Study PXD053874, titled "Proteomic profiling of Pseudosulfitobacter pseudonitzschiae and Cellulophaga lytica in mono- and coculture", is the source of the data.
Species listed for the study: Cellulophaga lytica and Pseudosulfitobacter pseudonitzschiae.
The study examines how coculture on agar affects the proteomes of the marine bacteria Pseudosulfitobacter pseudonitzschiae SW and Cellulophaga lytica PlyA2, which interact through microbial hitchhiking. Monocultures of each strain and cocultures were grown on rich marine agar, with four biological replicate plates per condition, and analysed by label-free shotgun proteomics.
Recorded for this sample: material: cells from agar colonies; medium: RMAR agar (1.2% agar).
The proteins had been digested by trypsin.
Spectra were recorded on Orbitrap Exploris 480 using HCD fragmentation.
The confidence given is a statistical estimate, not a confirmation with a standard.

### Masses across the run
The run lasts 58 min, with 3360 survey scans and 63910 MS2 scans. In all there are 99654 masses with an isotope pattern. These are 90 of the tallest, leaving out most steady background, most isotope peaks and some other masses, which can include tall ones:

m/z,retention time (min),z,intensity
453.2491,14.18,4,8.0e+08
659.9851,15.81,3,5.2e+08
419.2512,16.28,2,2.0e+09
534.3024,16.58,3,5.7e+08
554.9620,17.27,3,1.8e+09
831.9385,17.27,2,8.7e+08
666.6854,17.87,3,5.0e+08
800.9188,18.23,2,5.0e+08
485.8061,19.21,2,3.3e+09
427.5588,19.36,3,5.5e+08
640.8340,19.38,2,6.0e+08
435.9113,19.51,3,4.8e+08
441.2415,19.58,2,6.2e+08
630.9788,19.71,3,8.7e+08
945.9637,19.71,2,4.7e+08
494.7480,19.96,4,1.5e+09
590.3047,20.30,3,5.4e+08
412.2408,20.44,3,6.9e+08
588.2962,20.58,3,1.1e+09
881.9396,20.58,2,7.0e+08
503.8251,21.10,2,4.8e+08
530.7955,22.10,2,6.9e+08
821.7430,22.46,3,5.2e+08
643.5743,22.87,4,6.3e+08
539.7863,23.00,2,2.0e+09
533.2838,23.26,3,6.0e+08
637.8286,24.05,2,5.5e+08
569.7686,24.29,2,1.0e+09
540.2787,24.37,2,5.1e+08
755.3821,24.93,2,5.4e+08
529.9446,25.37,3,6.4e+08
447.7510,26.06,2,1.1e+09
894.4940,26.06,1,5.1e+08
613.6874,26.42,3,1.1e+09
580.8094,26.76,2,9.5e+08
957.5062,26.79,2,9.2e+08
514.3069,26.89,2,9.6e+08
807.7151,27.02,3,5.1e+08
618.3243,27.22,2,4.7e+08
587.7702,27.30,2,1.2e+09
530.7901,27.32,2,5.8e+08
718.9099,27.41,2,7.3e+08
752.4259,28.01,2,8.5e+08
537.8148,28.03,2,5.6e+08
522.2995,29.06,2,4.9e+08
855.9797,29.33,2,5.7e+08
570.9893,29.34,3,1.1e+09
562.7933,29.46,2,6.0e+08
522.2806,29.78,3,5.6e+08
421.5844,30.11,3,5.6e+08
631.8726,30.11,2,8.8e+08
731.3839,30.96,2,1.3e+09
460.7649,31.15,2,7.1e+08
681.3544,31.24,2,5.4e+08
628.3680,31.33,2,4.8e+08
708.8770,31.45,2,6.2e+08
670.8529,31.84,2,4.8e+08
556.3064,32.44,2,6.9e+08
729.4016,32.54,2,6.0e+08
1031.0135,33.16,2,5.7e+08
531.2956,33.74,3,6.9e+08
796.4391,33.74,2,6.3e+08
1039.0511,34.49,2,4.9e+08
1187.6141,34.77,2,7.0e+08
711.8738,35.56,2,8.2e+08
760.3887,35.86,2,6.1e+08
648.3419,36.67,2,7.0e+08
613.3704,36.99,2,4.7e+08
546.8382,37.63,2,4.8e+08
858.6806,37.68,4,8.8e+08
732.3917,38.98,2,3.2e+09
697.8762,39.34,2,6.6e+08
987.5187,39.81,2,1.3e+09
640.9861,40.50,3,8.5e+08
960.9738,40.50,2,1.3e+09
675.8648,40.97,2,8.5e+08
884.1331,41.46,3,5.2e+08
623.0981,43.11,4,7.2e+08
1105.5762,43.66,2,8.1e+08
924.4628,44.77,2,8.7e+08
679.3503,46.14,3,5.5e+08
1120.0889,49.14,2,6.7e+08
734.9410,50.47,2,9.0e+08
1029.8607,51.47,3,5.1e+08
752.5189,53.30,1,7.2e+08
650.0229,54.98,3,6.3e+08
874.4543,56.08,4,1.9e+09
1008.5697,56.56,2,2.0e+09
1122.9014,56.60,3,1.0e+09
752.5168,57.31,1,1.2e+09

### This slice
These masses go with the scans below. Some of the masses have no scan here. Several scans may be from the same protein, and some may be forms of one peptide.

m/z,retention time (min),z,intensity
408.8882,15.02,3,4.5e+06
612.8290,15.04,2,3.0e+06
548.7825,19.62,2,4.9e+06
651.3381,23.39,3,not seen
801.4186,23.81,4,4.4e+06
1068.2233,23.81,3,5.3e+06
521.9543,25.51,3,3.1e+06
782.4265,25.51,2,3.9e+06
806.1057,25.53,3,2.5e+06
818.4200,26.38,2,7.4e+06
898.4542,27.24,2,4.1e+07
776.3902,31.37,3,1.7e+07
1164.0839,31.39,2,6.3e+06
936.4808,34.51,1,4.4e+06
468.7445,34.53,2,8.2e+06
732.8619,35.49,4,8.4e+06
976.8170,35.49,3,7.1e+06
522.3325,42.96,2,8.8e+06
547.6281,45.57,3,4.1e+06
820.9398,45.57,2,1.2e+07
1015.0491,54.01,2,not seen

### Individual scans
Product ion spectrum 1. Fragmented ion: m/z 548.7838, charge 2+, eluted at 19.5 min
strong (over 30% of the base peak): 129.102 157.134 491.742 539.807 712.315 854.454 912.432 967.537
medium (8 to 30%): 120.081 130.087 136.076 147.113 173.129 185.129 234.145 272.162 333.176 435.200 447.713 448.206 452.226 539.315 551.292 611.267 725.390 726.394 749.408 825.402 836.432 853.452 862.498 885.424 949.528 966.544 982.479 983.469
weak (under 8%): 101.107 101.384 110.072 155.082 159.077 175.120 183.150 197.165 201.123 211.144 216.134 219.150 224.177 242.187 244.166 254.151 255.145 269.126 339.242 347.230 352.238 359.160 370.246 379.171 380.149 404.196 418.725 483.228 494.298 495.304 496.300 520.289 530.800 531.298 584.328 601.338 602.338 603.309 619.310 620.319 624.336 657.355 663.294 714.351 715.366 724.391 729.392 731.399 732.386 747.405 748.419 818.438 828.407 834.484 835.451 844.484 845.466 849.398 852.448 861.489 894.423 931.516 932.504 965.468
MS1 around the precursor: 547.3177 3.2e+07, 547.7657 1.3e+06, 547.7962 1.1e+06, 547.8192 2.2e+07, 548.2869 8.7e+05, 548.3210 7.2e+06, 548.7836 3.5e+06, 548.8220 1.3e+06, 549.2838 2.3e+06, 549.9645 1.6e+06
Assigned peaks: 147.113 (y1) | 333.176 (y3) | 448.206 (y4) | 611.267 (y5) | 712.315 (y6) | 825.402 (y7) | 912.432 (y8) | 983.469 (y9) | 185.129 (b2) | 272.162 (b3) | 129.102 (y1-H2O) | 130.087 (y1-NH3) | 404.196 (y7-H2O++) | 894.423 (y8-H2O) | 447.713 (y8-H2O++) | 483.228 (y9-H2O++) | 254.151 (b3-H2O) | 157.134 (a2) | 244.166 (a3) | 380.149 (internal-TYD) | 101.107 (K immonium) | 136.076 (Y immonium)
Leading candidate: LASITYDGEK (prob. 99%)
From: DNA polymerase III subunit gamma/tau (dnaX, F0RIP5)

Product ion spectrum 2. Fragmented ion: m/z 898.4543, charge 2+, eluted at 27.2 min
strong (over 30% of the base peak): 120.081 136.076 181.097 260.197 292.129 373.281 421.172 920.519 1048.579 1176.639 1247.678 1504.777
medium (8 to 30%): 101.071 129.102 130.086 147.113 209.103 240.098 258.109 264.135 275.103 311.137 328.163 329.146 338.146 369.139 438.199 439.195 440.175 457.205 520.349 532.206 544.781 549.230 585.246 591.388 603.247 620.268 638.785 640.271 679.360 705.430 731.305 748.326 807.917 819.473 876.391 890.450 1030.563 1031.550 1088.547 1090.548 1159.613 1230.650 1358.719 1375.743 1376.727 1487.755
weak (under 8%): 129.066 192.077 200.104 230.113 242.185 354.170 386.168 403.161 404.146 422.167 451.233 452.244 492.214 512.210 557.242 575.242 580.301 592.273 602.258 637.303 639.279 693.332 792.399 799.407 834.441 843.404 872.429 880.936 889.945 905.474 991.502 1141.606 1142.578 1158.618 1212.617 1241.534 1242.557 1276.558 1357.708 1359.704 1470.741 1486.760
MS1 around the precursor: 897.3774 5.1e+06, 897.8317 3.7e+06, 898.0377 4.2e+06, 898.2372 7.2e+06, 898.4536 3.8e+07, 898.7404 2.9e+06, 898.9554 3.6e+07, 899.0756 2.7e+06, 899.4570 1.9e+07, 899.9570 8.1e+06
Assigned peaks: 147.113 (y1) | 260.197 (y2) | 373.281 (y3) | 520.349 (y4) | 591.388 (y5) | 705.430 (y6) | 819.473 (y7) | 920.519 (y8) | 1048.579 (y9) | 1176.639 (y10) | 1247.678 (y11) | 1375.743 (y12) | 1504.777 (y13) | 292.129 (b2) | 421.172 (b3) | 549.230 (b4) | 620.268 (b5) | 748.326 (b6) | 876.391 (b7) | 1276.558 (b11) | 129.102 (y1-H2O) | 130.086 (y1-NH3) | 242.185 (y2-H2O) | 1030.563 (y9-H2O) | 1031.550 (y9-NH3) | 1158.618 (y10-H2O) | 1159.613 (y10-NH3) | 1230.650 (y11-NH3) | 1358.719 (y12-NH3) | 679.360 (y12-H2O++) | 1486.760 (y13-H2O) | 1487.755 (y13-NH3) | 807.917 (y14-H2O++) | 275.103 (b2-NH3) | 403.161 (b3-H2O) | 404.146 (b3-NH3) | 532.206 (b4-NH3) | 602.258 (b5-H2O) | 603.247 (b5-NH3) | 731.305 (b6-NH3) | 264.135 (a2) | 592.273 (a5) | 889.945 (precursor-NH3++) | 200.104 (internal-QA) | 230.113 (internal-QT) | 240.098 (internal-QE-H2O) | 258.109 (internal-QE) | 311.137 (internal-EQA-H2O) | 328.163 (internal-QAQ) | 329.146 (internal-EQA) | 386.168 (internal-QEQ) | 457.205 (internal-QEQA) | 101.071 (Q immonium) | 120.081 (F immonium) | 136.076 (Y immonium) | 890.450 (precursor-NH3++ isotope)
Leading candidate: YQEQAQQTNNAFLLK (prob. 99%)
From: DNA polymerase III subunit gamma/tau (dnaX, F0RIP5)

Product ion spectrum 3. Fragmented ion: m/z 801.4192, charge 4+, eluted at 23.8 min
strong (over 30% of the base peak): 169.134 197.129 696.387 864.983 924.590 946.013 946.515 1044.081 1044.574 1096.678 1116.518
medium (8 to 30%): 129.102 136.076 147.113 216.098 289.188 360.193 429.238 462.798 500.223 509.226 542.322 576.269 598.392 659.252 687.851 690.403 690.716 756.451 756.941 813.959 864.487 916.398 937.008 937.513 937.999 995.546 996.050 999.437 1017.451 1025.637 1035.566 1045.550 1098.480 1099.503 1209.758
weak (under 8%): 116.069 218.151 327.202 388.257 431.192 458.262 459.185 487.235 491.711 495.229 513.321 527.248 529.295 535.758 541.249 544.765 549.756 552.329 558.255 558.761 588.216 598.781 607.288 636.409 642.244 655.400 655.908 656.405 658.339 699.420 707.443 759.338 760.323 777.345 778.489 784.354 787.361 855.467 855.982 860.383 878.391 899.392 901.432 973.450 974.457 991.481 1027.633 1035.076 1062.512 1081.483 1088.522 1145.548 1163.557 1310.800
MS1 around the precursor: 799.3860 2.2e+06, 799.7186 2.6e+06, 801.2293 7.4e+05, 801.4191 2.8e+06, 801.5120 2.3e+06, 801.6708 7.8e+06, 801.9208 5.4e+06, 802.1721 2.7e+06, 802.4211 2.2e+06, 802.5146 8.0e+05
Assigned peaks: 147.113 (y1) | 218.151 (y2) | 289.188 (y3) | 388.257 (y4) | 598.392 (y6) | 924.590 (y9) | 462.798 (y9++) | 1025.637 (y10) | 513.321 (y10++) | 1096.678 (y11) | 1209.758 (y12) | 1310.800 (y13) | 655.908 (y13++) | 699.420 (y14++) | 756.451 (y15++) | 813.959 (y16++) | 864.487 (y17++) | 946.013 (y18++) | 995.546 (y19++) | 1044.081 (y20++) | 696.387 (y20+++) | 216.098 (b2) | 459.185 (b4) | 787.361 (b7) | 916.398 (b8) | 1017.451 (b9) | 509.226 (b9++) | 1116.518 (b10) | 558.761 (b10++) | 607.288 (b11++) | 901.432 (b25+++) | 129.102 (y1-H2O) | 855.467 (y17-H2O++) | 937.008 (y18-H2O++) | 937.513 (y18-NH3++) | 1035.076 (y20-H2O++) | 1035.566 (y20-NH3++) | 642.244 (b6-NH3) | 999.437 (b9-H2O) | 500.223 (b9-H2O++) | 1099.503 (b10-NH3) | 549.756 (b10-H2O++) | 598.781 (b11-NH3++) | 431.192 (a4) | 1088.522 (a10) | 169.134 (internal-VP-CO) | 197.129 (internal-VP) | 327.202 (internal-PTK) | 360.193 (internal-PVY) | 458.262 (internal-KETV) | 576.269 (internal-PVYTD) | 636.409 (internal-PTKPIV) | 136.076 (Y immonium) | 656.405 (y13++ isotope) | 864.983 (y17++ isotope) | 946.515 (y18++ isotope) | 996.050 (y19++ isotope) | 1044.574 (y20++ isotope)
Leading candidate: TNNEEAKETVPVYTDNSTIATPTKPIVAAK (prob. 99%)
From: DNA polymerase III subunit gamma/tau (dnaX, F0RIP5)

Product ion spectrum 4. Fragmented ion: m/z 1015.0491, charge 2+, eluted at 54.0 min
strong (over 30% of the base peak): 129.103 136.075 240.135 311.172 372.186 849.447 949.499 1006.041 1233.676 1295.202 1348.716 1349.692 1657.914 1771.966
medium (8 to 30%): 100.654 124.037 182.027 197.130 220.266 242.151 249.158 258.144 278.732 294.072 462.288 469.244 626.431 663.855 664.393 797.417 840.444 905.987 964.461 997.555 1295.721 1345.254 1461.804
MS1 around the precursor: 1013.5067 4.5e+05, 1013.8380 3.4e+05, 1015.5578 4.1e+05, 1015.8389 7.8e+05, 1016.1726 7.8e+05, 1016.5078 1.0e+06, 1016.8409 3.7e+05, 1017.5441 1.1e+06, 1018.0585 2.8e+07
Assigned peaks: 1233.676 (y10) | 1348.716 (y11) | 1461.804 (y12) | 1657.914 (y14) | 1771.966 (y15) | 258.144 (b2) | 372.186 (b3) | 469.244 (b4) | 849.447 (b14++) | 905.987 (b15++) | 949.499 (b16++) | 240.135 (b2-H2O) | 840.444 (b14-H2O++) | 1006.041 (precursor-H2O++) | 197.130 (internal-PV) | 311.172 (internal-NPV)
Leading candidate: EKNPVIDLLRQEFDLSI (prob. 90%)
From: DNA polymerase III subunit gamma/tau (dnaX, F0RIP5)

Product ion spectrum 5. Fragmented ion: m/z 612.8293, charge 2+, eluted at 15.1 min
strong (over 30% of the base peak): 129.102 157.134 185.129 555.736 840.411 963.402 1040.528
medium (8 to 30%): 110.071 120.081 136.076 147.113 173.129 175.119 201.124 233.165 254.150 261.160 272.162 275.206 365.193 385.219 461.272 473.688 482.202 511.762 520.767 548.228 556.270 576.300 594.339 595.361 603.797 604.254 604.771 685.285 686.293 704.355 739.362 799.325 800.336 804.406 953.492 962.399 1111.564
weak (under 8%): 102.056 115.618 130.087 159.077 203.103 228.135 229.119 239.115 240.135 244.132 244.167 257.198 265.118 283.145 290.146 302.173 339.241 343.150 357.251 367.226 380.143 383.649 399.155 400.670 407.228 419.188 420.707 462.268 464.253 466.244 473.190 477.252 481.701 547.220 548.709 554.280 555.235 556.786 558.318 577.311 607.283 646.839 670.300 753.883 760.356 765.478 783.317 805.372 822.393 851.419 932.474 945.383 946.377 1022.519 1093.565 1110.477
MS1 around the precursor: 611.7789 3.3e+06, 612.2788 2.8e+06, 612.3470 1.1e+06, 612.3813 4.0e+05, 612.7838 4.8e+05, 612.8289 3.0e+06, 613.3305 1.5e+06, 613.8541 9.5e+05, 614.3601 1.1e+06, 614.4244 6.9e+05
Against scan 1, this peptide measures about 128.09 Da heavier. The peaks in common include scan 1's b2, b3 and y1. Moved by the same mass: scan 1's y3 to 461.272 (y4 here), y4 to 576.300 (y5 here), y5 to 739.362 (y6 here), y6 to 840.411 (y7 here), y7 to 953.492 (y8 here).
Assigned peaks: 147.113 (y1) | 275.206 (y2) | 461.272 (y4) | 576.300 (y5) | 739.362 (y6) | 840.411 (y7) | 420.707 (y7++) | 953.492 (y8) | 477.252 (y8++) | 1040.528 (y9) | 520.767 (y9++) | 1111.564 (y10) | 185.129 (b2) | 272.162 (b3) | 129.102 (y1-H2O) | 130.087 (y1-NH3) | 257.198 (y2-H2O) | 822.393 (y7-H2O) | 1022.519 (y9-H2O) | 511.762 (y9-H2O++) | 254.150 (b3-H2O) | 157.134 (a2) | 244.167 (a3) | 159.077 (internal-AS) | 173.129 (internal-SI-CO) | 201.124 (internal-SI) | 265.118 (internal-TY) | 302.173 (internal-SIT) | 380.143 (internal-TYD) | 102.056 (E immonium) | 136.076 (Y immonium)
Leading candidate: LASITYDGEKK (prob. 99%)
From: DNA polymerase III subunit gamma/tau (dnaX, F0RIP5)

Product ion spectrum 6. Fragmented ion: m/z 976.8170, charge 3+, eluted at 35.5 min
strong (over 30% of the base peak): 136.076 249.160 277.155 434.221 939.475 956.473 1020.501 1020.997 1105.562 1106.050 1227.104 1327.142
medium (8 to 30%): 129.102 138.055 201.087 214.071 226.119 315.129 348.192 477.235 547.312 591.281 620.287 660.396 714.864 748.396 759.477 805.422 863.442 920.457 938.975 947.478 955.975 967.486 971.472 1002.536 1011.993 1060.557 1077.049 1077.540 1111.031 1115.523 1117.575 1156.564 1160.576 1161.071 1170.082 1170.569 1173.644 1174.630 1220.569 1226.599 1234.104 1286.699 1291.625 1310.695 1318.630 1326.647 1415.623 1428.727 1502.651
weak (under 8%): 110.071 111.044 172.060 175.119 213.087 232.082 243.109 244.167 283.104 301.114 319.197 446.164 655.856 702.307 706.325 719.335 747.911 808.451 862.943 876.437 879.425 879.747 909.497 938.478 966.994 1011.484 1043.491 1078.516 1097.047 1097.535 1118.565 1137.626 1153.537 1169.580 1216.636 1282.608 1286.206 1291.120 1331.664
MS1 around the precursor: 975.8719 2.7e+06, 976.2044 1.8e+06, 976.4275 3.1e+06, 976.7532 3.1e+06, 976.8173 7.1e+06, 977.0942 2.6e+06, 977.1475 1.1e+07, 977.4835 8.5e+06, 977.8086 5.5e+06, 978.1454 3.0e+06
Assigned peaks: 175.119 (y1) | 434.221 (y4) | 620.287 (y6) | 876.437 (y8) | 947.478 (y9) | 1060.557 (y10) | 1173.644 (y11) | 1310.695 (y12) | 655.856 (y12++) | 747.911 (y14++) | 805.422 (y15++) | 862.943 (y16++) | 920.457 (y17++) | 955.975 (y18++) | 1020.501 (y19++) | 1077.049 (y20++) | 1105.562 (y21++) | 1169.580 (y22++) | 1226.599 (y23++) | 1291.120 (y24++) | 1326.647 (y25++) | 277.155 (b2) | 348.192 (b3) | 477.235 (b4) | 591.281 (b5) | 719.335 (b6) | 1011.484 (y19-H2O++) | 1011.993 (y19-NH3++) | 1097.047 (y21-NH3++) | 1160.576 (y22-H2O++) | 1161.071 (y22-NH3++) | 1282.608 (y24-NH3++) | 702.307 (b6-NH3) | 249.160 (a2) | 315.129 (internal-AEN) | 110.071 (H immonium) | 136.076 (Y immonium) | 863.442 (y16++ isotope) | 956.473 (y18++ isotope) | 1020.997 (y19++ isotope) | 1170.082 (y22++ isotope) | 1227.104 (y23++ isotope) | 1291.625 (y24++ isotope)
Leading candidate: YIAENQGIEADDDALHIIAQKADGAMR (prob. 99%)
From: DNA polymerase III subunit gamma/tau (dnaX, F0RIP5)

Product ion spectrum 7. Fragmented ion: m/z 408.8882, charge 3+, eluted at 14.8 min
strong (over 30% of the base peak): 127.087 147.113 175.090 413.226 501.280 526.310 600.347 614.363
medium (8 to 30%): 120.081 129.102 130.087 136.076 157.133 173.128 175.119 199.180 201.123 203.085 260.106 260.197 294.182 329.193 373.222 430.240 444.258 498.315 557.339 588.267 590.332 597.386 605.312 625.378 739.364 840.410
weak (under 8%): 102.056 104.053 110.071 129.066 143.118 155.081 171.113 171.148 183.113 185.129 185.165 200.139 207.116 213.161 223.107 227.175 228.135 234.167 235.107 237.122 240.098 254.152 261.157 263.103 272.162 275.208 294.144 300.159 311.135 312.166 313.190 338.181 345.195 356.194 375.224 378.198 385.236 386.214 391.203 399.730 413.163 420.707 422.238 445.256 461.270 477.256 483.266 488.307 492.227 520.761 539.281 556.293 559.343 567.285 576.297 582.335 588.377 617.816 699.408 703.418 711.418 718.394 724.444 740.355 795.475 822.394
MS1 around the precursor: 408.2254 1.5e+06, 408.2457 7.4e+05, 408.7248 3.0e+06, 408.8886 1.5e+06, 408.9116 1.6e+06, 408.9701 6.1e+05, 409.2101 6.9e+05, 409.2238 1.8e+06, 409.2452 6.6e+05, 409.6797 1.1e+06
Same neutral mass as scan 5, in a different charge state and at about the same time. Shared peaks include scan 5's y2, y4, y5, y6, y7, y7++, y8++ and y9++.
Assigned peaks: 147.113 (y1) | 275.208 (y2) | 461.270 (y4) | 576.297 (y5) | 739.364 (y6) | 840.410 (y7) | 420.707 (y7++) | 477.256 (y8++) | 520.761 (y9++) | 556.293 (y10++) | 185.129 (b2) | 272.162 (b3) | 129.102 (y1-H2O) | 130.087 (y1-NH3) | 822.394 (y7-H2O) | 254.152 (b3-H2O) | 157.133 (a2) | 102.056 (E immonium) | 136.076 (Y immonium)
Leading candidate: LASITYDGEKK (prob. 99%)
From: DNA polymerase III subunit gamma/tau (dnaX, F0RIP5)
Likely also present: RGAQIVVATPGR [z=3] - 175.119 (y1) | 329.193 (y3) | 413.226 (b4) | 430.240 (y4) | 501.280 (y5) | 526.310 (b5) | 600.347 (y6) | 625.378 (b6) | 724.444 (b7)

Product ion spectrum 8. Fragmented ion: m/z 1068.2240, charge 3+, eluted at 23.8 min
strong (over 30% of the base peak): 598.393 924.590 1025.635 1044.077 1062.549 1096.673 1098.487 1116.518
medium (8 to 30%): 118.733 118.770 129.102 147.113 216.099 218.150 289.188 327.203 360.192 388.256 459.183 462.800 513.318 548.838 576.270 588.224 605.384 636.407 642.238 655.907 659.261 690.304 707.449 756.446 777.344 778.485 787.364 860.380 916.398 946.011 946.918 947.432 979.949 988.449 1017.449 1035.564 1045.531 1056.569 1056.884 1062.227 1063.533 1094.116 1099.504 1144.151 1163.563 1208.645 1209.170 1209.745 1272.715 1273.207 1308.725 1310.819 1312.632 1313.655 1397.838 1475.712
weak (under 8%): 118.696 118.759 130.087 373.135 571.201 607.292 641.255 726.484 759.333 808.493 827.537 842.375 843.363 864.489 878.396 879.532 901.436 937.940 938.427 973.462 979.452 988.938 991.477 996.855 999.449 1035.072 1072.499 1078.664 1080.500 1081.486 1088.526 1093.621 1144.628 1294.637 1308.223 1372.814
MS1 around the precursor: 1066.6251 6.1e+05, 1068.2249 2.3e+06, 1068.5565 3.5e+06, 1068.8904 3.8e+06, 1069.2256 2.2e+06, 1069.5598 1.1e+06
Same neutral mass as scan 3, at another charge and at about the same time. Recurring here: that scan's y11, y12, y13, y13++, y15++, y17++, y18++ and y20++.
Assigned peaks: 147.113 (y1) | 218.150 (y2) | 289.188 (y3) | 388.256 (y4) | 598.393 (y6) | 726.484 (y7) | 827.537 (y8) | 924.590 (y9) | 462.800 (y9++) | 1025.635 (y10) | 513.318 (y10++) | 1096.673 (y11) | 548.838 (y11++) | 1209.745 (y12) | 605.384 (y12++) | 1310.819 (y13) | 655.907 (y13++) | 1397.838 (y14) | 756.446 (y15++) | 864.489 (y17++) | 946.011 (y18++) | 1044.077 (y20++) | 1093.621 (y21++) | 1144.151 (y22++) | 1208.645 (y23++) | 1272.715 (y24++) | 1308.223 (y25++) | 216.099 (b2) | 459.183 (b4) | 588.224 (b5) | 659.261 (b6) | 787.364 (b7) | 916.398 (b8) | 1017.449 (b9) | 1116.518 (b10) | 607.292 (b11++) | 1312.632 (b12) | 1475.712 (b13) | 946.918 (b17++) | 129.102 (y1-H2O) | 130.087 (y1-NH3) | 1078.664 (y11-H2O) | 1035.072 (y20-H2O++) | 1035.564 (y20-NH3++) | 571.201 (b5-NH3) | 641.255 (b6-H2O) | 642.238 (b6-NH3) | 999.449 (b9-H2O) | 1098.487 (b10-H2O) | 1099.504 (b10-NH3) | 1294.637 (b12-H2O) | 937.940 (b17-H2O++) | 938.427 (b17-NH3++) | 988.449 (b18-H2O++) | 988.938 (b18-NH3++) | 1080.500 (b20-H2O++) | 1088.526 (a10) | 1062.227 (precursor-H2O+++) | 1062.549 (precursor-NH3+++) | 327.203 (internal-PTK) | 360.192 (internal-PVY) | 373.135 (internal-NEE) | 576.270 (internal-PVYTD) | 636.407 (internal-PTKPIV) | 1094.116 (y21++ isotope) | 1273.207 (y24++ isotope) | 1308.725 (y25++ isotope)
Leading candidate: TNNEEAKETVPVYTDNSTIATPTKPIVAAK (prob. 99%)
From: DNA polymerase III subunit gamma/tau (dnaX, F0RIP5)

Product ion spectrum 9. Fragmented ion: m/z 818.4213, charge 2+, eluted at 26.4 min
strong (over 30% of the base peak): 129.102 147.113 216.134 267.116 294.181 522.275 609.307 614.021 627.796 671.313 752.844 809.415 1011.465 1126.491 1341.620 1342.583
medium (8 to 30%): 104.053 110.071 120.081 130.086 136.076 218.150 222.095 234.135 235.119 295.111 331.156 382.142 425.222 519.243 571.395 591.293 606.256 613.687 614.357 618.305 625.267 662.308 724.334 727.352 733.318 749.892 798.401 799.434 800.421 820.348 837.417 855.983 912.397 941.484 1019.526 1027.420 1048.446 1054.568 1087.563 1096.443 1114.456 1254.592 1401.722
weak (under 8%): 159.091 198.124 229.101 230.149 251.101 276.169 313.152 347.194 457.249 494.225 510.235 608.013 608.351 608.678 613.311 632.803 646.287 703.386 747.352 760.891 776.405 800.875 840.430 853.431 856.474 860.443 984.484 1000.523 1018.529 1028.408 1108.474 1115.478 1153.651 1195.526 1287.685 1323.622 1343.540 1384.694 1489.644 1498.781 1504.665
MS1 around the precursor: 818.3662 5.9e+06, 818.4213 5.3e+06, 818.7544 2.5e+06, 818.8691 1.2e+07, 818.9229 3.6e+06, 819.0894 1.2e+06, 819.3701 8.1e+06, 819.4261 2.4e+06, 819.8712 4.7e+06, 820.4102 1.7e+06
Assigned peaks: 147.113 (y1) | 218.150 (y2) | 347.194 (y3) | 519.243 (y5) | 618.305 (y6) | 747.352 (y7) | 860.443 (y8) | 1087.563 (y10) | 1287.685 (y12) | 1401.722 (y13) | 1498.781 (y14) | 749.892 (y14++) | 235.119 (b2) | 776.405 (b7) | 1018.529 (b9) | 129.102 (y1-H2O) | 130.086 (y1-NH3) | 1384.694 (y13-NH3) | 331.156 (b3-H2O) | 646.287 (b6-NH3) | 1000.523 (b9-H2O) | 809.415 (precursor-H2O++) | 110.071 (H immonium)
Leading candidate: HPNTVNLLEVGDEAK (prob. 99%)
From: DNA polymerase III subunit gamma/tau (dnaX, F0RIP5)

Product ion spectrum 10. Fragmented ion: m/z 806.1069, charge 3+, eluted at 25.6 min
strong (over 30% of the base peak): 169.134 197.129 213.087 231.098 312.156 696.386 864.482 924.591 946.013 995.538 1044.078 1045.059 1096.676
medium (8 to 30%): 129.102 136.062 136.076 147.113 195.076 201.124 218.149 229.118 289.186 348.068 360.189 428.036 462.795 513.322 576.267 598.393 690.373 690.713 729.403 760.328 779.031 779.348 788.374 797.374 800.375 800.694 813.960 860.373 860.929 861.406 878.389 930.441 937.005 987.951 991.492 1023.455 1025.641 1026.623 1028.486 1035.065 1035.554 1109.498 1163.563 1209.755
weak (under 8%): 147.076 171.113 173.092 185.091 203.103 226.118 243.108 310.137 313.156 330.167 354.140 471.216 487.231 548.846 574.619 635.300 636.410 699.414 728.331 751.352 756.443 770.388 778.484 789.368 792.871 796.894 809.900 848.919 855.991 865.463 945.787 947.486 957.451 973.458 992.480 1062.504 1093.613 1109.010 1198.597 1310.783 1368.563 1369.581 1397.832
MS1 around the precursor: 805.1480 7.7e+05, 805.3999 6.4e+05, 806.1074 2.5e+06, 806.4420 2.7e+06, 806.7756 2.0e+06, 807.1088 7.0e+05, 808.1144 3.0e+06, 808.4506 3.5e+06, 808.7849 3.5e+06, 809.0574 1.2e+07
Relative to scan 3, this peptide measures about 786.35 Da lighter. Shared peaks include scan 3's y14++, y15++, y16++, y17++, y18++, y19++, y20++ and y20+++. Moved by the same mass: that scan's b9 to 231.098 (b2 here), b10 to 330.167 (b3 here).
Assigned peaks: 147.113 (y1) | 218.149 (y2) | 289.186 (y3) | 598.393 (y6) | 924.591 (y9) | 462.795 (y9++) | 1025.641 (y10) | 513.322 (y10++) | 1096.676 (y11) | 548.846 (y11++) | 1209.755 (y12) | 1310.783 (y13) | 1397.832 (y14) | 699.414 (y14++) | 756.443 (y15++) | 813.960 (y16++) | 864.482 (y17++) | 946.013 (y18++) | 995.538 (y19++) | 1044.078 (y20++) | 696.386 (y20+++) | 1093.613 (y21++) | 729.403 (y21+++) | 231.098 (b2) | 330.167 (b3) | 129.102 (y1-H2O) | 201.124 (y2-NH3) | 937.005 (y18-H2O++) | 1035.065 (y20-H2O++) | 1035.554 (y20-NH3++) | 213.087 (b2-H2O) | 312.156 (b3-H2O) | 203.103 (a2) | 169.134 (internal-VP-CO) | 171.113 (internal-VA) | 173.092 (internal-AT) | 197.129 (internal-VP) | 576.267 (internal-PVYTD) | 636.410 (internal-PTKPIV) | 136.076 (Y immonium)
Leading candidate: ETVPVYTDNSTIATPTKPIVAAK (prob. 99%)
From: DNA polymerase III subunit gamma/tau (dnaX, F0RIP5)

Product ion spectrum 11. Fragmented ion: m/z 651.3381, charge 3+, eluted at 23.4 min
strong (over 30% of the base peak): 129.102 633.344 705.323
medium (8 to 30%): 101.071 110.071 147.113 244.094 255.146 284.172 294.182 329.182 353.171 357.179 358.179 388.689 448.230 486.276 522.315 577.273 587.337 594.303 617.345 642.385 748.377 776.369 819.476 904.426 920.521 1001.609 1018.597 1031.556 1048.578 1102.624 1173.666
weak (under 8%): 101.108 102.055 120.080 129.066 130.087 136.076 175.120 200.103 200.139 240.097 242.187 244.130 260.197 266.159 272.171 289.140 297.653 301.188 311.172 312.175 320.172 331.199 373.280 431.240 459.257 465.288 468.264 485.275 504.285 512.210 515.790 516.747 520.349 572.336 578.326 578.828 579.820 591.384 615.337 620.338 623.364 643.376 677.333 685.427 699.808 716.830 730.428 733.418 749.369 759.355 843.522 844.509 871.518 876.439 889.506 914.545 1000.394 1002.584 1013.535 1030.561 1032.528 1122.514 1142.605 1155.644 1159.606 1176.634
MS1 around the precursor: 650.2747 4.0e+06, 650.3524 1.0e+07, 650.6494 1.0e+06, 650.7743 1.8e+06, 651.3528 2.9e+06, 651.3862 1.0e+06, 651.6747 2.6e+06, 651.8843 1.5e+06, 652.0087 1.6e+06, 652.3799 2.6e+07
Against scan 2, this peptide measures about 156.10 Da heavier. The peaks in common include scan 2's y2, y3, y4, y5, y7, y8, y9 and y10. Shifted by that mass: that scan's b2 to 448.230 (b3 here), b3 to 577.273 (b4 here), b5 to 776.369 (b6 here), b6 to 904.426 (b7 here).
Assigned peaks: 147.113 (y1) | 260.197 (y2) | 373.280 (y3) | 520.349 (y4) | 591.384 (y5) | 819.476 (y7) | 920.521 (y8) | 1048.578 (y9) | 1176.634 (y10) | 320.172 (b2) | 448.230 (b3) | 577.273 (b4) | 289.140 (b4++) | 353.171 (b5++) | 776.369 (b6) | 388.689 (b6++) | 904.426 (b7) | 516.747 (b8++) | 716.830 (b12++) | 129.102 (y1-H2O) | 130.087 (y1-NH3) | 242.187 (y2-H2O) | 1030.561 (y9-H2O) | 1031.556 (y9-NH3) | 515.790 (y9-H2O++) | 1159.606 (y10-NH3) | 579.820 (y10-H2O++) | 615.337 (y11-H2O++) | 748.377 (a6) | 101.071 (Q immonium) | 101.108 (K immonium) | 102.055 (E immonium) | 120.080 (F immonium) | 136.076 (Y immonium)
Leading candidate: RYQEQAQQTNNAFLLK (prob. 99%)
From: DNA polymerase III subunit gamma/tau (dnaX, F0RIP5)
Likely also present: KATSALISVFHK [z=2] - 200.139 (b2) | 284.172 (y2) | 301.188 (b3) | 431.240 (y3) | 459.257 (b5) | 572.336 (b6) | 617.345 (y5) | 685.427 (b7) | 730.428 (y6) | 914.545 (y8) | 1018.597 (b10) | 1102.624 (y10) | 1155.644 (b11) | 1173.666 (y11)

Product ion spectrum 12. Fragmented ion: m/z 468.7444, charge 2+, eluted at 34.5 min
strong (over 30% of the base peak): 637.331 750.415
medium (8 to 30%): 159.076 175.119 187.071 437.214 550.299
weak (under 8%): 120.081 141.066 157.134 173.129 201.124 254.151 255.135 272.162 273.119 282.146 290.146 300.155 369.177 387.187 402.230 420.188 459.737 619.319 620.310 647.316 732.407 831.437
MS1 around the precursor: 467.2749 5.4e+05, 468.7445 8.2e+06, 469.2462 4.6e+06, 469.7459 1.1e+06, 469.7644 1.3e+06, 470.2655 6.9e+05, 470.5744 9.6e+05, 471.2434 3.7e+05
Assigned peaks: 175.119 (y1) | 290.146 (y2) | 437.214 (y3) | 550.299 (y4) | 637.331 (y5) | 750.415 (y6) | 187.071 (b2) | 300.155 (b3) | 387.187 (b4) | 273.119 (y2-NH3) | 420.188 (y3-NH3) | 619.319 (y5-H2O) | 620.310 (y5-NH3) | 732.407 (y6-H2O) | 282.146 (b3-H2O) | 369.177 (b4-H2O) | 159.076 (a2) | 272.162 (a3) | 459.737 (precursor-H2O++) | 173.129 (internal-LS-CO) | 201.124 (internal-LS) | 120.081 (F immonium)
Leading candidate: DALSIFDR (prob. 99%)
From: DNA polymerase III subunit gamma/tau (dnaX, F0RIP5)

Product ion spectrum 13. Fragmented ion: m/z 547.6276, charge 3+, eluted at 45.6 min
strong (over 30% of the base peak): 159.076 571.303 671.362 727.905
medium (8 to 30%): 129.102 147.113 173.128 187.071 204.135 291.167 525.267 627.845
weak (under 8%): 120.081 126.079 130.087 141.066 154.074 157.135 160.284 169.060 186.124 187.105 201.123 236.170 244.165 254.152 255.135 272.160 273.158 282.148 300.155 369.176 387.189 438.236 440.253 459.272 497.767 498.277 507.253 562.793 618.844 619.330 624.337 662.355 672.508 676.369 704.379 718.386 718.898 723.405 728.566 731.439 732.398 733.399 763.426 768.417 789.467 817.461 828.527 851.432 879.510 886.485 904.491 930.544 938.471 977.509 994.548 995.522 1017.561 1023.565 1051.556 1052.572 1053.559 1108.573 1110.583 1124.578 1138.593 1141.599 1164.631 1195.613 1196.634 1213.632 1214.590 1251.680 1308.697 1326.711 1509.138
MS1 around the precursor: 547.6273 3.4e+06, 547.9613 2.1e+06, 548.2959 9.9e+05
Against scan 12, the neutral mass is about 704.39 Da heavier. Shared peaks include that scan's b2, b3 and b4. Moved by the same mass: scan 12's y1 to 879.510 (y8 here), y3 to 1141.599 (y10 here).
Assigned peaks: 147.113 (y1) | 204.135 (y2) | 291.167 (y3) | 438.236 (y4) | 525.267 (y5) | 624.337 (y6) | 723.405 (y7) | 879.510 (y8) | 440.253 (y8++) | 497.767 (y9++) | 1141.599 (y10) | 571.303 (y10++) | 627.845 (y11++) | 671.362 (y12++) | 727.905 (y13++) | 763.426 (y14++) | 187.071 (b2) | 300.155 (b3) | 387.189 (b4) | 129.102 (y1-H2O) | 130.087 (y1-NH3) | 186.124 (y2-H2O) | 187.105 (y2-NH3) | 273.158 (y3-H2O) | 507.253 (y5-H2O) | 977.509 (y9-NH3) | 1124.578 (y10-NH3) | 562.793 (y10-NH3++) | 618.844 (y11-H2O++) | 619.330 (y11-NH3++) | 662.355 (y12-H2O++) | 718.898 (y13-H2O++) | 169.060 (b2-H2O) | 282.148 (b3-H2O) | 369.176 (b4-H2O) | 159.076 (a2) | 272.160 (a3) | 173.128 (internal-LS-CO) | 201.123 (internal-LS) | 120.081 (F immonium)
Leading candidate: DALSIFDRVVSFSGK (prob. 99%)
From: DNA polymerase III subunit gamma/tau (dnaX, F0RIP5)

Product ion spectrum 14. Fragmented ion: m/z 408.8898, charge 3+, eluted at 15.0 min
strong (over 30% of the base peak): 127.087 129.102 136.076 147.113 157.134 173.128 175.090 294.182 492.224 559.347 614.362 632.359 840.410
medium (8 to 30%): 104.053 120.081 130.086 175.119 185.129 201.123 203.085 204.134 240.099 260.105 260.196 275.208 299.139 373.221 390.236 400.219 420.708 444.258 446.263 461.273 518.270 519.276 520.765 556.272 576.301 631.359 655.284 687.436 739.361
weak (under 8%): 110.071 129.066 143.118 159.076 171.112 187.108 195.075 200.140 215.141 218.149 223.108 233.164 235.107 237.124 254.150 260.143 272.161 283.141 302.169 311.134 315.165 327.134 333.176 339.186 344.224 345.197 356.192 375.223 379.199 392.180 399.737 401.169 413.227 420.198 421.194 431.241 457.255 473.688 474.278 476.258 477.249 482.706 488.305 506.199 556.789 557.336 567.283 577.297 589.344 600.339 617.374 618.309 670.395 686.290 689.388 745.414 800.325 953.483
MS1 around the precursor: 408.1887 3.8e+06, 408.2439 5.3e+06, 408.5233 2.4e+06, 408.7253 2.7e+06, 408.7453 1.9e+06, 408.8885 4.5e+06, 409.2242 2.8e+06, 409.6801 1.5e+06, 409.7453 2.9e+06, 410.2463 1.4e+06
Same neutral mass as scan 5, in a different charge state and at about the same time. The peaks in common include scan 5's y4, y5, y6, y7, y7++, y8, y8++ and y9++.
Assigned peaks: 147.113 (y1) | 275.208 (y2) | 461.273 (y4) | 576.301 (y5) | 739.361 (y6) | 840.410 (y7) | 420.708 (y7++) | 953.483 (y8) | 477.249 (y8++) | 520.765 (y9++) | 185.129 (b2) | 272.161 (b3) | 129.102 (y1-H2O) | 130.086 (y1-NH3) | 254.150 (b3-H2O) | 157.134 (a2) | 302.169 (internal-SIT) | 315.165 (internal-GEK) | 136.076 (Y immonium)
Leading candidate: LASITYDGEKK (prob. 99%)
From: DNA polymerase III subunit gamma/tau (dnaX, F0RIP5)
Likely also present: AMGLAPTR [z=2] - 175.119 (y1) | 203.085 (b2) | 260.105 (b3) | 373.221 (y3) | 444.258 (y4) | 614.362 (y6)

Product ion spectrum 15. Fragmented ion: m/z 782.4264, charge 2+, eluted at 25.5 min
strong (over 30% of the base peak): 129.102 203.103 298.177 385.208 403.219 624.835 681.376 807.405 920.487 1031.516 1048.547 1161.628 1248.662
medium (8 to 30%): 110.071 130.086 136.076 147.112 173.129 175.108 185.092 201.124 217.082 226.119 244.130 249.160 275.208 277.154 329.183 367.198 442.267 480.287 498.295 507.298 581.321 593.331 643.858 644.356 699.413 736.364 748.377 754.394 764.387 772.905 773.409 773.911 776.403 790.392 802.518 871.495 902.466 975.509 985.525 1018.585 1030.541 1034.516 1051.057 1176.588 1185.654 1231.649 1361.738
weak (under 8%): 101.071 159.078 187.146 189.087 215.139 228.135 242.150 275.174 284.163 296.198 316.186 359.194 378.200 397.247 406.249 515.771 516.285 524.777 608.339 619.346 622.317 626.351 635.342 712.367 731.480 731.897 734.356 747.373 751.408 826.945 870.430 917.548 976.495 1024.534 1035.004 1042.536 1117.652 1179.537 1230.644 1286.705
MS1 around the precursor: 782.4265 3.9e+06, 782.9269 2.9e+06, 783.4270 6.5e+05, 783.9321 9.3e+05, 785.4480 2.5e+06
Assigned peaks: 147.112 (y1) | 275.208 (y2) | 406.249 (y3) | 507.298 (y4) | 622.317 (y5) | 736.364 (y6) | 807.405 (y7) | 920.487 (y8) | 1048.547 (y9) | 524.777 (y9++) | 1161.628 (y10) | 581.321 (y10++) | 1248.662 (y11) | 624.835 (y11++) | 1361.738 (y12) | 681.376 (y12++) | 731.897 (y13++) | 203.103 (b2) | 316.186 (b3) | 403.219 (b4) | 644.356 (b6) | 129.102 (y1-H2O) | 130.086 (y1-NH3) | 902.466 (y8-H2O) | 1030.541 (y9-H2O) | 1031.516 (y9-NH3) | 515.771 (y9-H2O++) | 1230.644 (y11-H2O) | 1231.649 (y11-NH3) | 185.092 (b2-H2O) | 298.177 (b3-H2O) | 385.208 (b4-H2O) | 498.295 (b5-H2O) | 626.351 (b6-H2O) | 175.108 (a2) | 773.409 (precursor-H2O++) | 773.911 (precursor-NH3++) | 173.129 (internal-IS-CO) | 187.146 (internal-TI-CO) | 189.087 (internal-DT-CO) | 201.124 (internal-IS) | 215.139 (internal-TI) | 217.082 (internal-DT) | 242.150 (internal-IQ) | 329.183 (internal-SIQ) | 442.267 (internal-ISIQ) | 101.071 (Q immonium)
Leading candidate: TTISIQLANDTMKK (prob. 99%)
From: DNA polymerase III subunit gamma/tau (dnaX, F0RIP5)

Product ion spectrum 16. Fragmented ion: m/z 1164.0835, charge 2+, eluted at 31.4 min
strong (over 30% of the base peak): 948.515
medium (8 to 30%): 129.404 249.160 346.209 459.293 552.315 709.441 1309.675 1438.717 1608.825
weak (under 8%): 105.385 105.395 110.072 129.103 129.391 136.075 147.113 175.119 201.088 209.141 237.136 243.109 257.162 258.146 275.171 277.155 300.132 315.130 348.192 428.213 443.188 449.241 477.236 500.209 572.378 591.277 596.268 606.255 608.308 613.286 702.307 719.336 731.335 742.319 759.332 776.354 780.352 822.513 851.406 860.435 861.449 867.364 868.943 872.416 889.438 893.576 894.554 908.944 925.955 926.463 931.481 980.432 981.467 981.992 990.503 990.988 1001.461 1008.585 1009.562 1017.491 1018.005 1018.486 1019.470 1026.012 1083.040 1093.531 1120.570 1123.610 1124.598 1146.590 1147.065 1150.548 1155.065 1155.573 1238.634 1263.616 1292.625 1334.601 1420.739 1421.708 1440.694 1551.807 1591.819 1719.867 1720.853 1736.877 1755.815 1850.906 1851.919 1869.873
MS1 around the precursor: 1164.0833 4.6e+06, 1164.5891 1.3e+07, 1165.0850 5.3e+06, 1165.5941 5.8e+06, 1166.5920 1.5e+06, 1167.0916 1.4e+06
Relative to scan 6, this peptide measures about 601.28 Da lighter. Recurring here: scan 6's b2, b3, b4, b5 and b6. Moved by the same mass, divided by the ion's charge: that scan's y9 to 346.209 (y3 here), y11 to 572.378 (y5 here), y22++ to 868.943 (y16++ here), y23++ to 925.955 (y17++ here), y25++ to 1026.012 (y19++ here).
Assigned peaks: 147.113 (y1) | 275.171 (y2) | 346.209 (y3) | 459.293 (y4) | 572.378 (y5) | 709.441 (y6) | 822.513 (y7) | 1008.585 (y9) | 1123.610 (y10) | 1238.634 (y11) | 1309.675 (y12) | 1438.717 (y13) | 1551.807 (y14) | 1608.825 (y15) | 1736.877 (y16) | 868.943 (y16++) | 1850.906 (y17) | 925.955 (y17++) | 1026.012 (y19++) | 277.155 (b2) | 348.192 (b3) | 477.236 (b4) | 591.277 (b5) | 719.336 (b6) | 776.354 (b7) | 889.438 (b8) | 1018.486 (b9) | 129.103 (y1-H2O) | 257.162 (y2-H2O) | 258.146 (y2-NH3) | 1421.708 (y13-NH3) | 1719.867 (y16-NH3) | 860.435 (y16-NH3++) | 1017.491 (y19-NH3++) | 702.307 (b6-NH3) | 759.332 (b7-NH3) | 872.416 (b8-NH3) | 1001.461 (b9-NH3) | 1018.005 (b19-H2O++) | 249.160 (a2) | 449.241 (a4) | 861.449 (a8) | 1155.065 (precursor-H2O++) | 1155.573 (precursor-NH3++) | 201.088 (internal-AE) | 243.109 (internal-NQ) | 300.132 (internal-NQG) | 315.130 (internal-AEN) | 428.213 (internal-IAEN) | 443.188 (internal-AENQ) | 110.072 (H immonium) | 136.075 (Y immonium) | 926.463 (y17++ isotope) | 1851.919 (y17 isotope)
Leading candidate: YIAENQGIEADDDALHIIAQK (prob. 99%)
From: DNA polymerase III subunit gamma/tau (dnaX, F0RIP5)

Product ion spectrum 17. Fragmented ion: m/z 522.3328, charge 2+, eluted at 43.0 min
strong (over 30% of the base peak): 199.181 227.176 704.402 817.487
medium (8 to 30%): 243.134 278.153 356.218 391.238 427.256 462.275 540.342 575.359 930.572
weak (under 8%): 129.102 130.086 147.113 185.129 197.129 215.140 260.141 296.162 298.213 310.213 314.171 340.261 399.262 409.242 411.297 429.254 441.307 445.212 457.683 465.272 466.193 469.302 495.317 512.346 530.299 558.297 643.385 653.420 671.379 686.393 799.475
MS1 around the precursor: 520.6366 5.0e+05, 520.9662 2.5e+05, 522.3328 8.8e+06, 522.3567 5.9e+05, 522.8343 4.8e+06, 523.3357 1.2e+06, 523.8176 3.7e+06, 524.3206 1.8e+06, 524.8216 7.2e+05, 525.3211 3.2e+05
Assigned peaks: 147.113 (y1) | 278.153 (y2) | 391.238 (y3) | 462.275 (y4) | 575.359 (y5) | 704.402 (y6) | 817.487 (y7) | 409.242 (y7++) | 930.572 (y8) | 227.176 (b2) | 340.261 (b3) | 469.302 (b4) | 653.420 (b6) | 129.102 (y1-H2O) | 130.086 (y1-NH3) | 260.141 (y2-H2O) | 686.393 (y6-H2O) | 799.475 (y7-H2O) | 199.181 (a2) | 441.307 (a4) | 185.129 (internal-LA) | 215.140 (internal-IE-CO) | 243.134 (internal-IE) | 296.162 (internal-ELA-H2O) | 298.213 (internal-LAL) | 314.171 (internal-ELA) | 356.218 (internal-LIE) | 427.256 (internal-IELA) | 429.254 (internal-LALM)
Leading candidate: LLIELALMK (prob. 99%)
From: DNA polymerase III subunit gamma/tau (dnaX, F0RIP5)

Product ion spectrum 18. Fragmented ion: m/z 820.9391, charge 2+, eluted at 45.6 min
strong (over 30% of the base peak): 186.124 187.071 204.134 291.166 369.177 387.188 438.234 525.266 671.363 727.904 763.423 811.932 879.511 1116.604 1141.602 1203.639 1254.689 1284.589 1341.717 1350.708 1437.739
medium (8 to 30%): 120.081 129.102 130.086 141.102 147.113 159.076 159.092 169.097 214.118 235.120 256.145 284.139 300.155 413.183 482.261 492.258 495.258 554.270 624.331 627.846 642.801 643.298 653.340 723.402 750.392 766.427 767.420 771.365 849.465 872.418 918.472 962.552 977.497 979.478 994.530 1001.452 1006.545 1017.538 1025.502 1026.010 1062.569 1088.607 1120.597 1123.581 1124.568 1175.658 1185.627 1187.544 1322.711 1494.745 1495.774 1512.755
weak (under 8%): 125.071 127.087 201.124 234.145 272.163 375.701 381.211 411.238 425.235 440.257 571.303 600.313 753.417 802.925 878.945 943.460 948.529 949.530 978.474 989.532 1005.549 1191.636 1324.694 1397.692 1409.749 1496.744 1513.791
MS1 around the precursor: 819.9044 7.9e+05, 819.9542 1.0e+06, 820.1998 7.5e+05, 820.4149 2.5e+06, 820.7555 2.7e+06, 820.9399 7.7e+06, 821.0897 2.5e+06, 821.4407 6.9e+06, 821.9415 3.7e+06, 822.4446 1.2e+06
Same neutral mass as scan 13, in a different charge state and at about the same time. Shared peaks include scan 13's y8, y8++, y10, y10++, y11++, y12++, y13++ and y14++.
Assigned peaks: 147.113 (y1) | 204.134 (y2) | 291.166 (y3) | 438.234 (y4) | 525.266 (y5) | 624.331 (y6) | 723.402 (y7) | 879.511 (y8) | 440.257 (y8++) | 994.530 (y9) | 1141.602 (y10) | 571.303 (y10++) | 1254.689 (y11) | 627.846 (y11++) | 1341.717 (y12) | 671.363 (y12++) | 727.904 (y13++) | 763.423 (y14++) | 187.071 (b2) | 300.155 (b3) | 387.188 (b4) | 918.472 (b8) | 1017.538 (b9) | 1116.604 (b10) | 1203.639 (b11) | 1350.708 (b12) | 1437.739 (b13) | 129.102 (y1-H2O) | 130.086 (y1-NH3) | 186.124 (y2-H2O) | 977.497 (y9-NH3) | 1123.581 (y10-H2O) | 1124.568 (y10-NH3) | 1324.694 (y12-NH3) | 369.177 (b4-H2O) | 482.261 (b5-H2O) | 1185.627 (b11-H2O) | 159.076 (a2) | 272.163 (a3) | 1088.607 (a10) | 1322.711 (a12) | 1409.749 (a13) | 811.932 (precursor-H2O++) | 201.124 (internal-LS) | 120.081 (F immonium)
Leading candidate: DALSIFDRVVSFSGK (prob. 99%)
From: DNA polymerase III subunit gamma/tau (dnaX, F0RIP5)

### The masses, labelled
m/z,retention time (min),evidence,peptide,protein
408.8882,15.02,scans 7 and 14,LASITYDGEKK,dnaX
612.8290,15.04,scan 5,LASITYDGEKK,dnaX
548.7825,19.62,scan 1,LASITYDGEK,dnaX
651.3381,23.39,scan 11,RYQEQAQQTNNAFLLK,dnaX
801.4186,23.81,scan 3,TNNEEAKETVPVYTDNSTIATPTKPIVAAK,dnaX
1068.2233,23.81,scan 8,TNNEEAKETVPVYTDNSTIATPTKPIVAAK,dnaX
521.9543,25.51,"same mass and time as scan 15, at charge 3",TTISIQLANDTMKK,dnaX
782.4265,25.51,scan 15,TTISIQLANDTMKK,dnaX
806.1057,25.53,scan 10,ETVPVYTDNSTIATPTKPIVAAK,dnaX
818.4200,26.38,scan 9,HPNTVNLLEVGDEAK,dnaX
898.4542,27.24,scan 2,YQEQAQQTNNAFLLK,dnaX
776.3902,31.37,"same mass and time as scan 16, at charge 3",YIAENQGIEADDDALHIIAQK,dnaX
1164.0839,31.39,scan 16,YIAENQGIEADDDALHIIAQK,dnaX
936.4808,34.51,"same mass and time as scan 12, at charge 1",DALSIFDR,dnaX
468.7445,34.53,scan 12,DALSIFDR,dnaX
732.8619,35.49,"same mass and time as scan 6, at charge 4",YIAENQGIEADDDALHIIAQKADGAMR,dnaX
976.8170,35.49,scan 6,YIAENQGIEADDDALHIIAQKADGAMR,dnaX
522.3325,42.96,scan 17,LLIELALMK,dnaX
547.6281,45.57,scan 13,DALSIFDRVVSFSGK,dnaX
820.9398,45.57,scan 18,DALSIFDRVVSFSGK,dnaX
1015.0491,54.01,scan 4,EKNPVIDLLRQEFDLSI,dnaX

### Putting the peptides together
- Scans 1, 2, 3, 4, 5, 6, 7, 8, 9, 10, 11, 12, 13, 14, 15, 16, 17 and 18: 14 peptides of DNA polymerase III subunit gamma/tau (dnaX, F0RIP5). These scans cover residues 178-219, 286-300, 302-317, 337-356, 397-426, 521-534 and 583-599 of its 599 residues.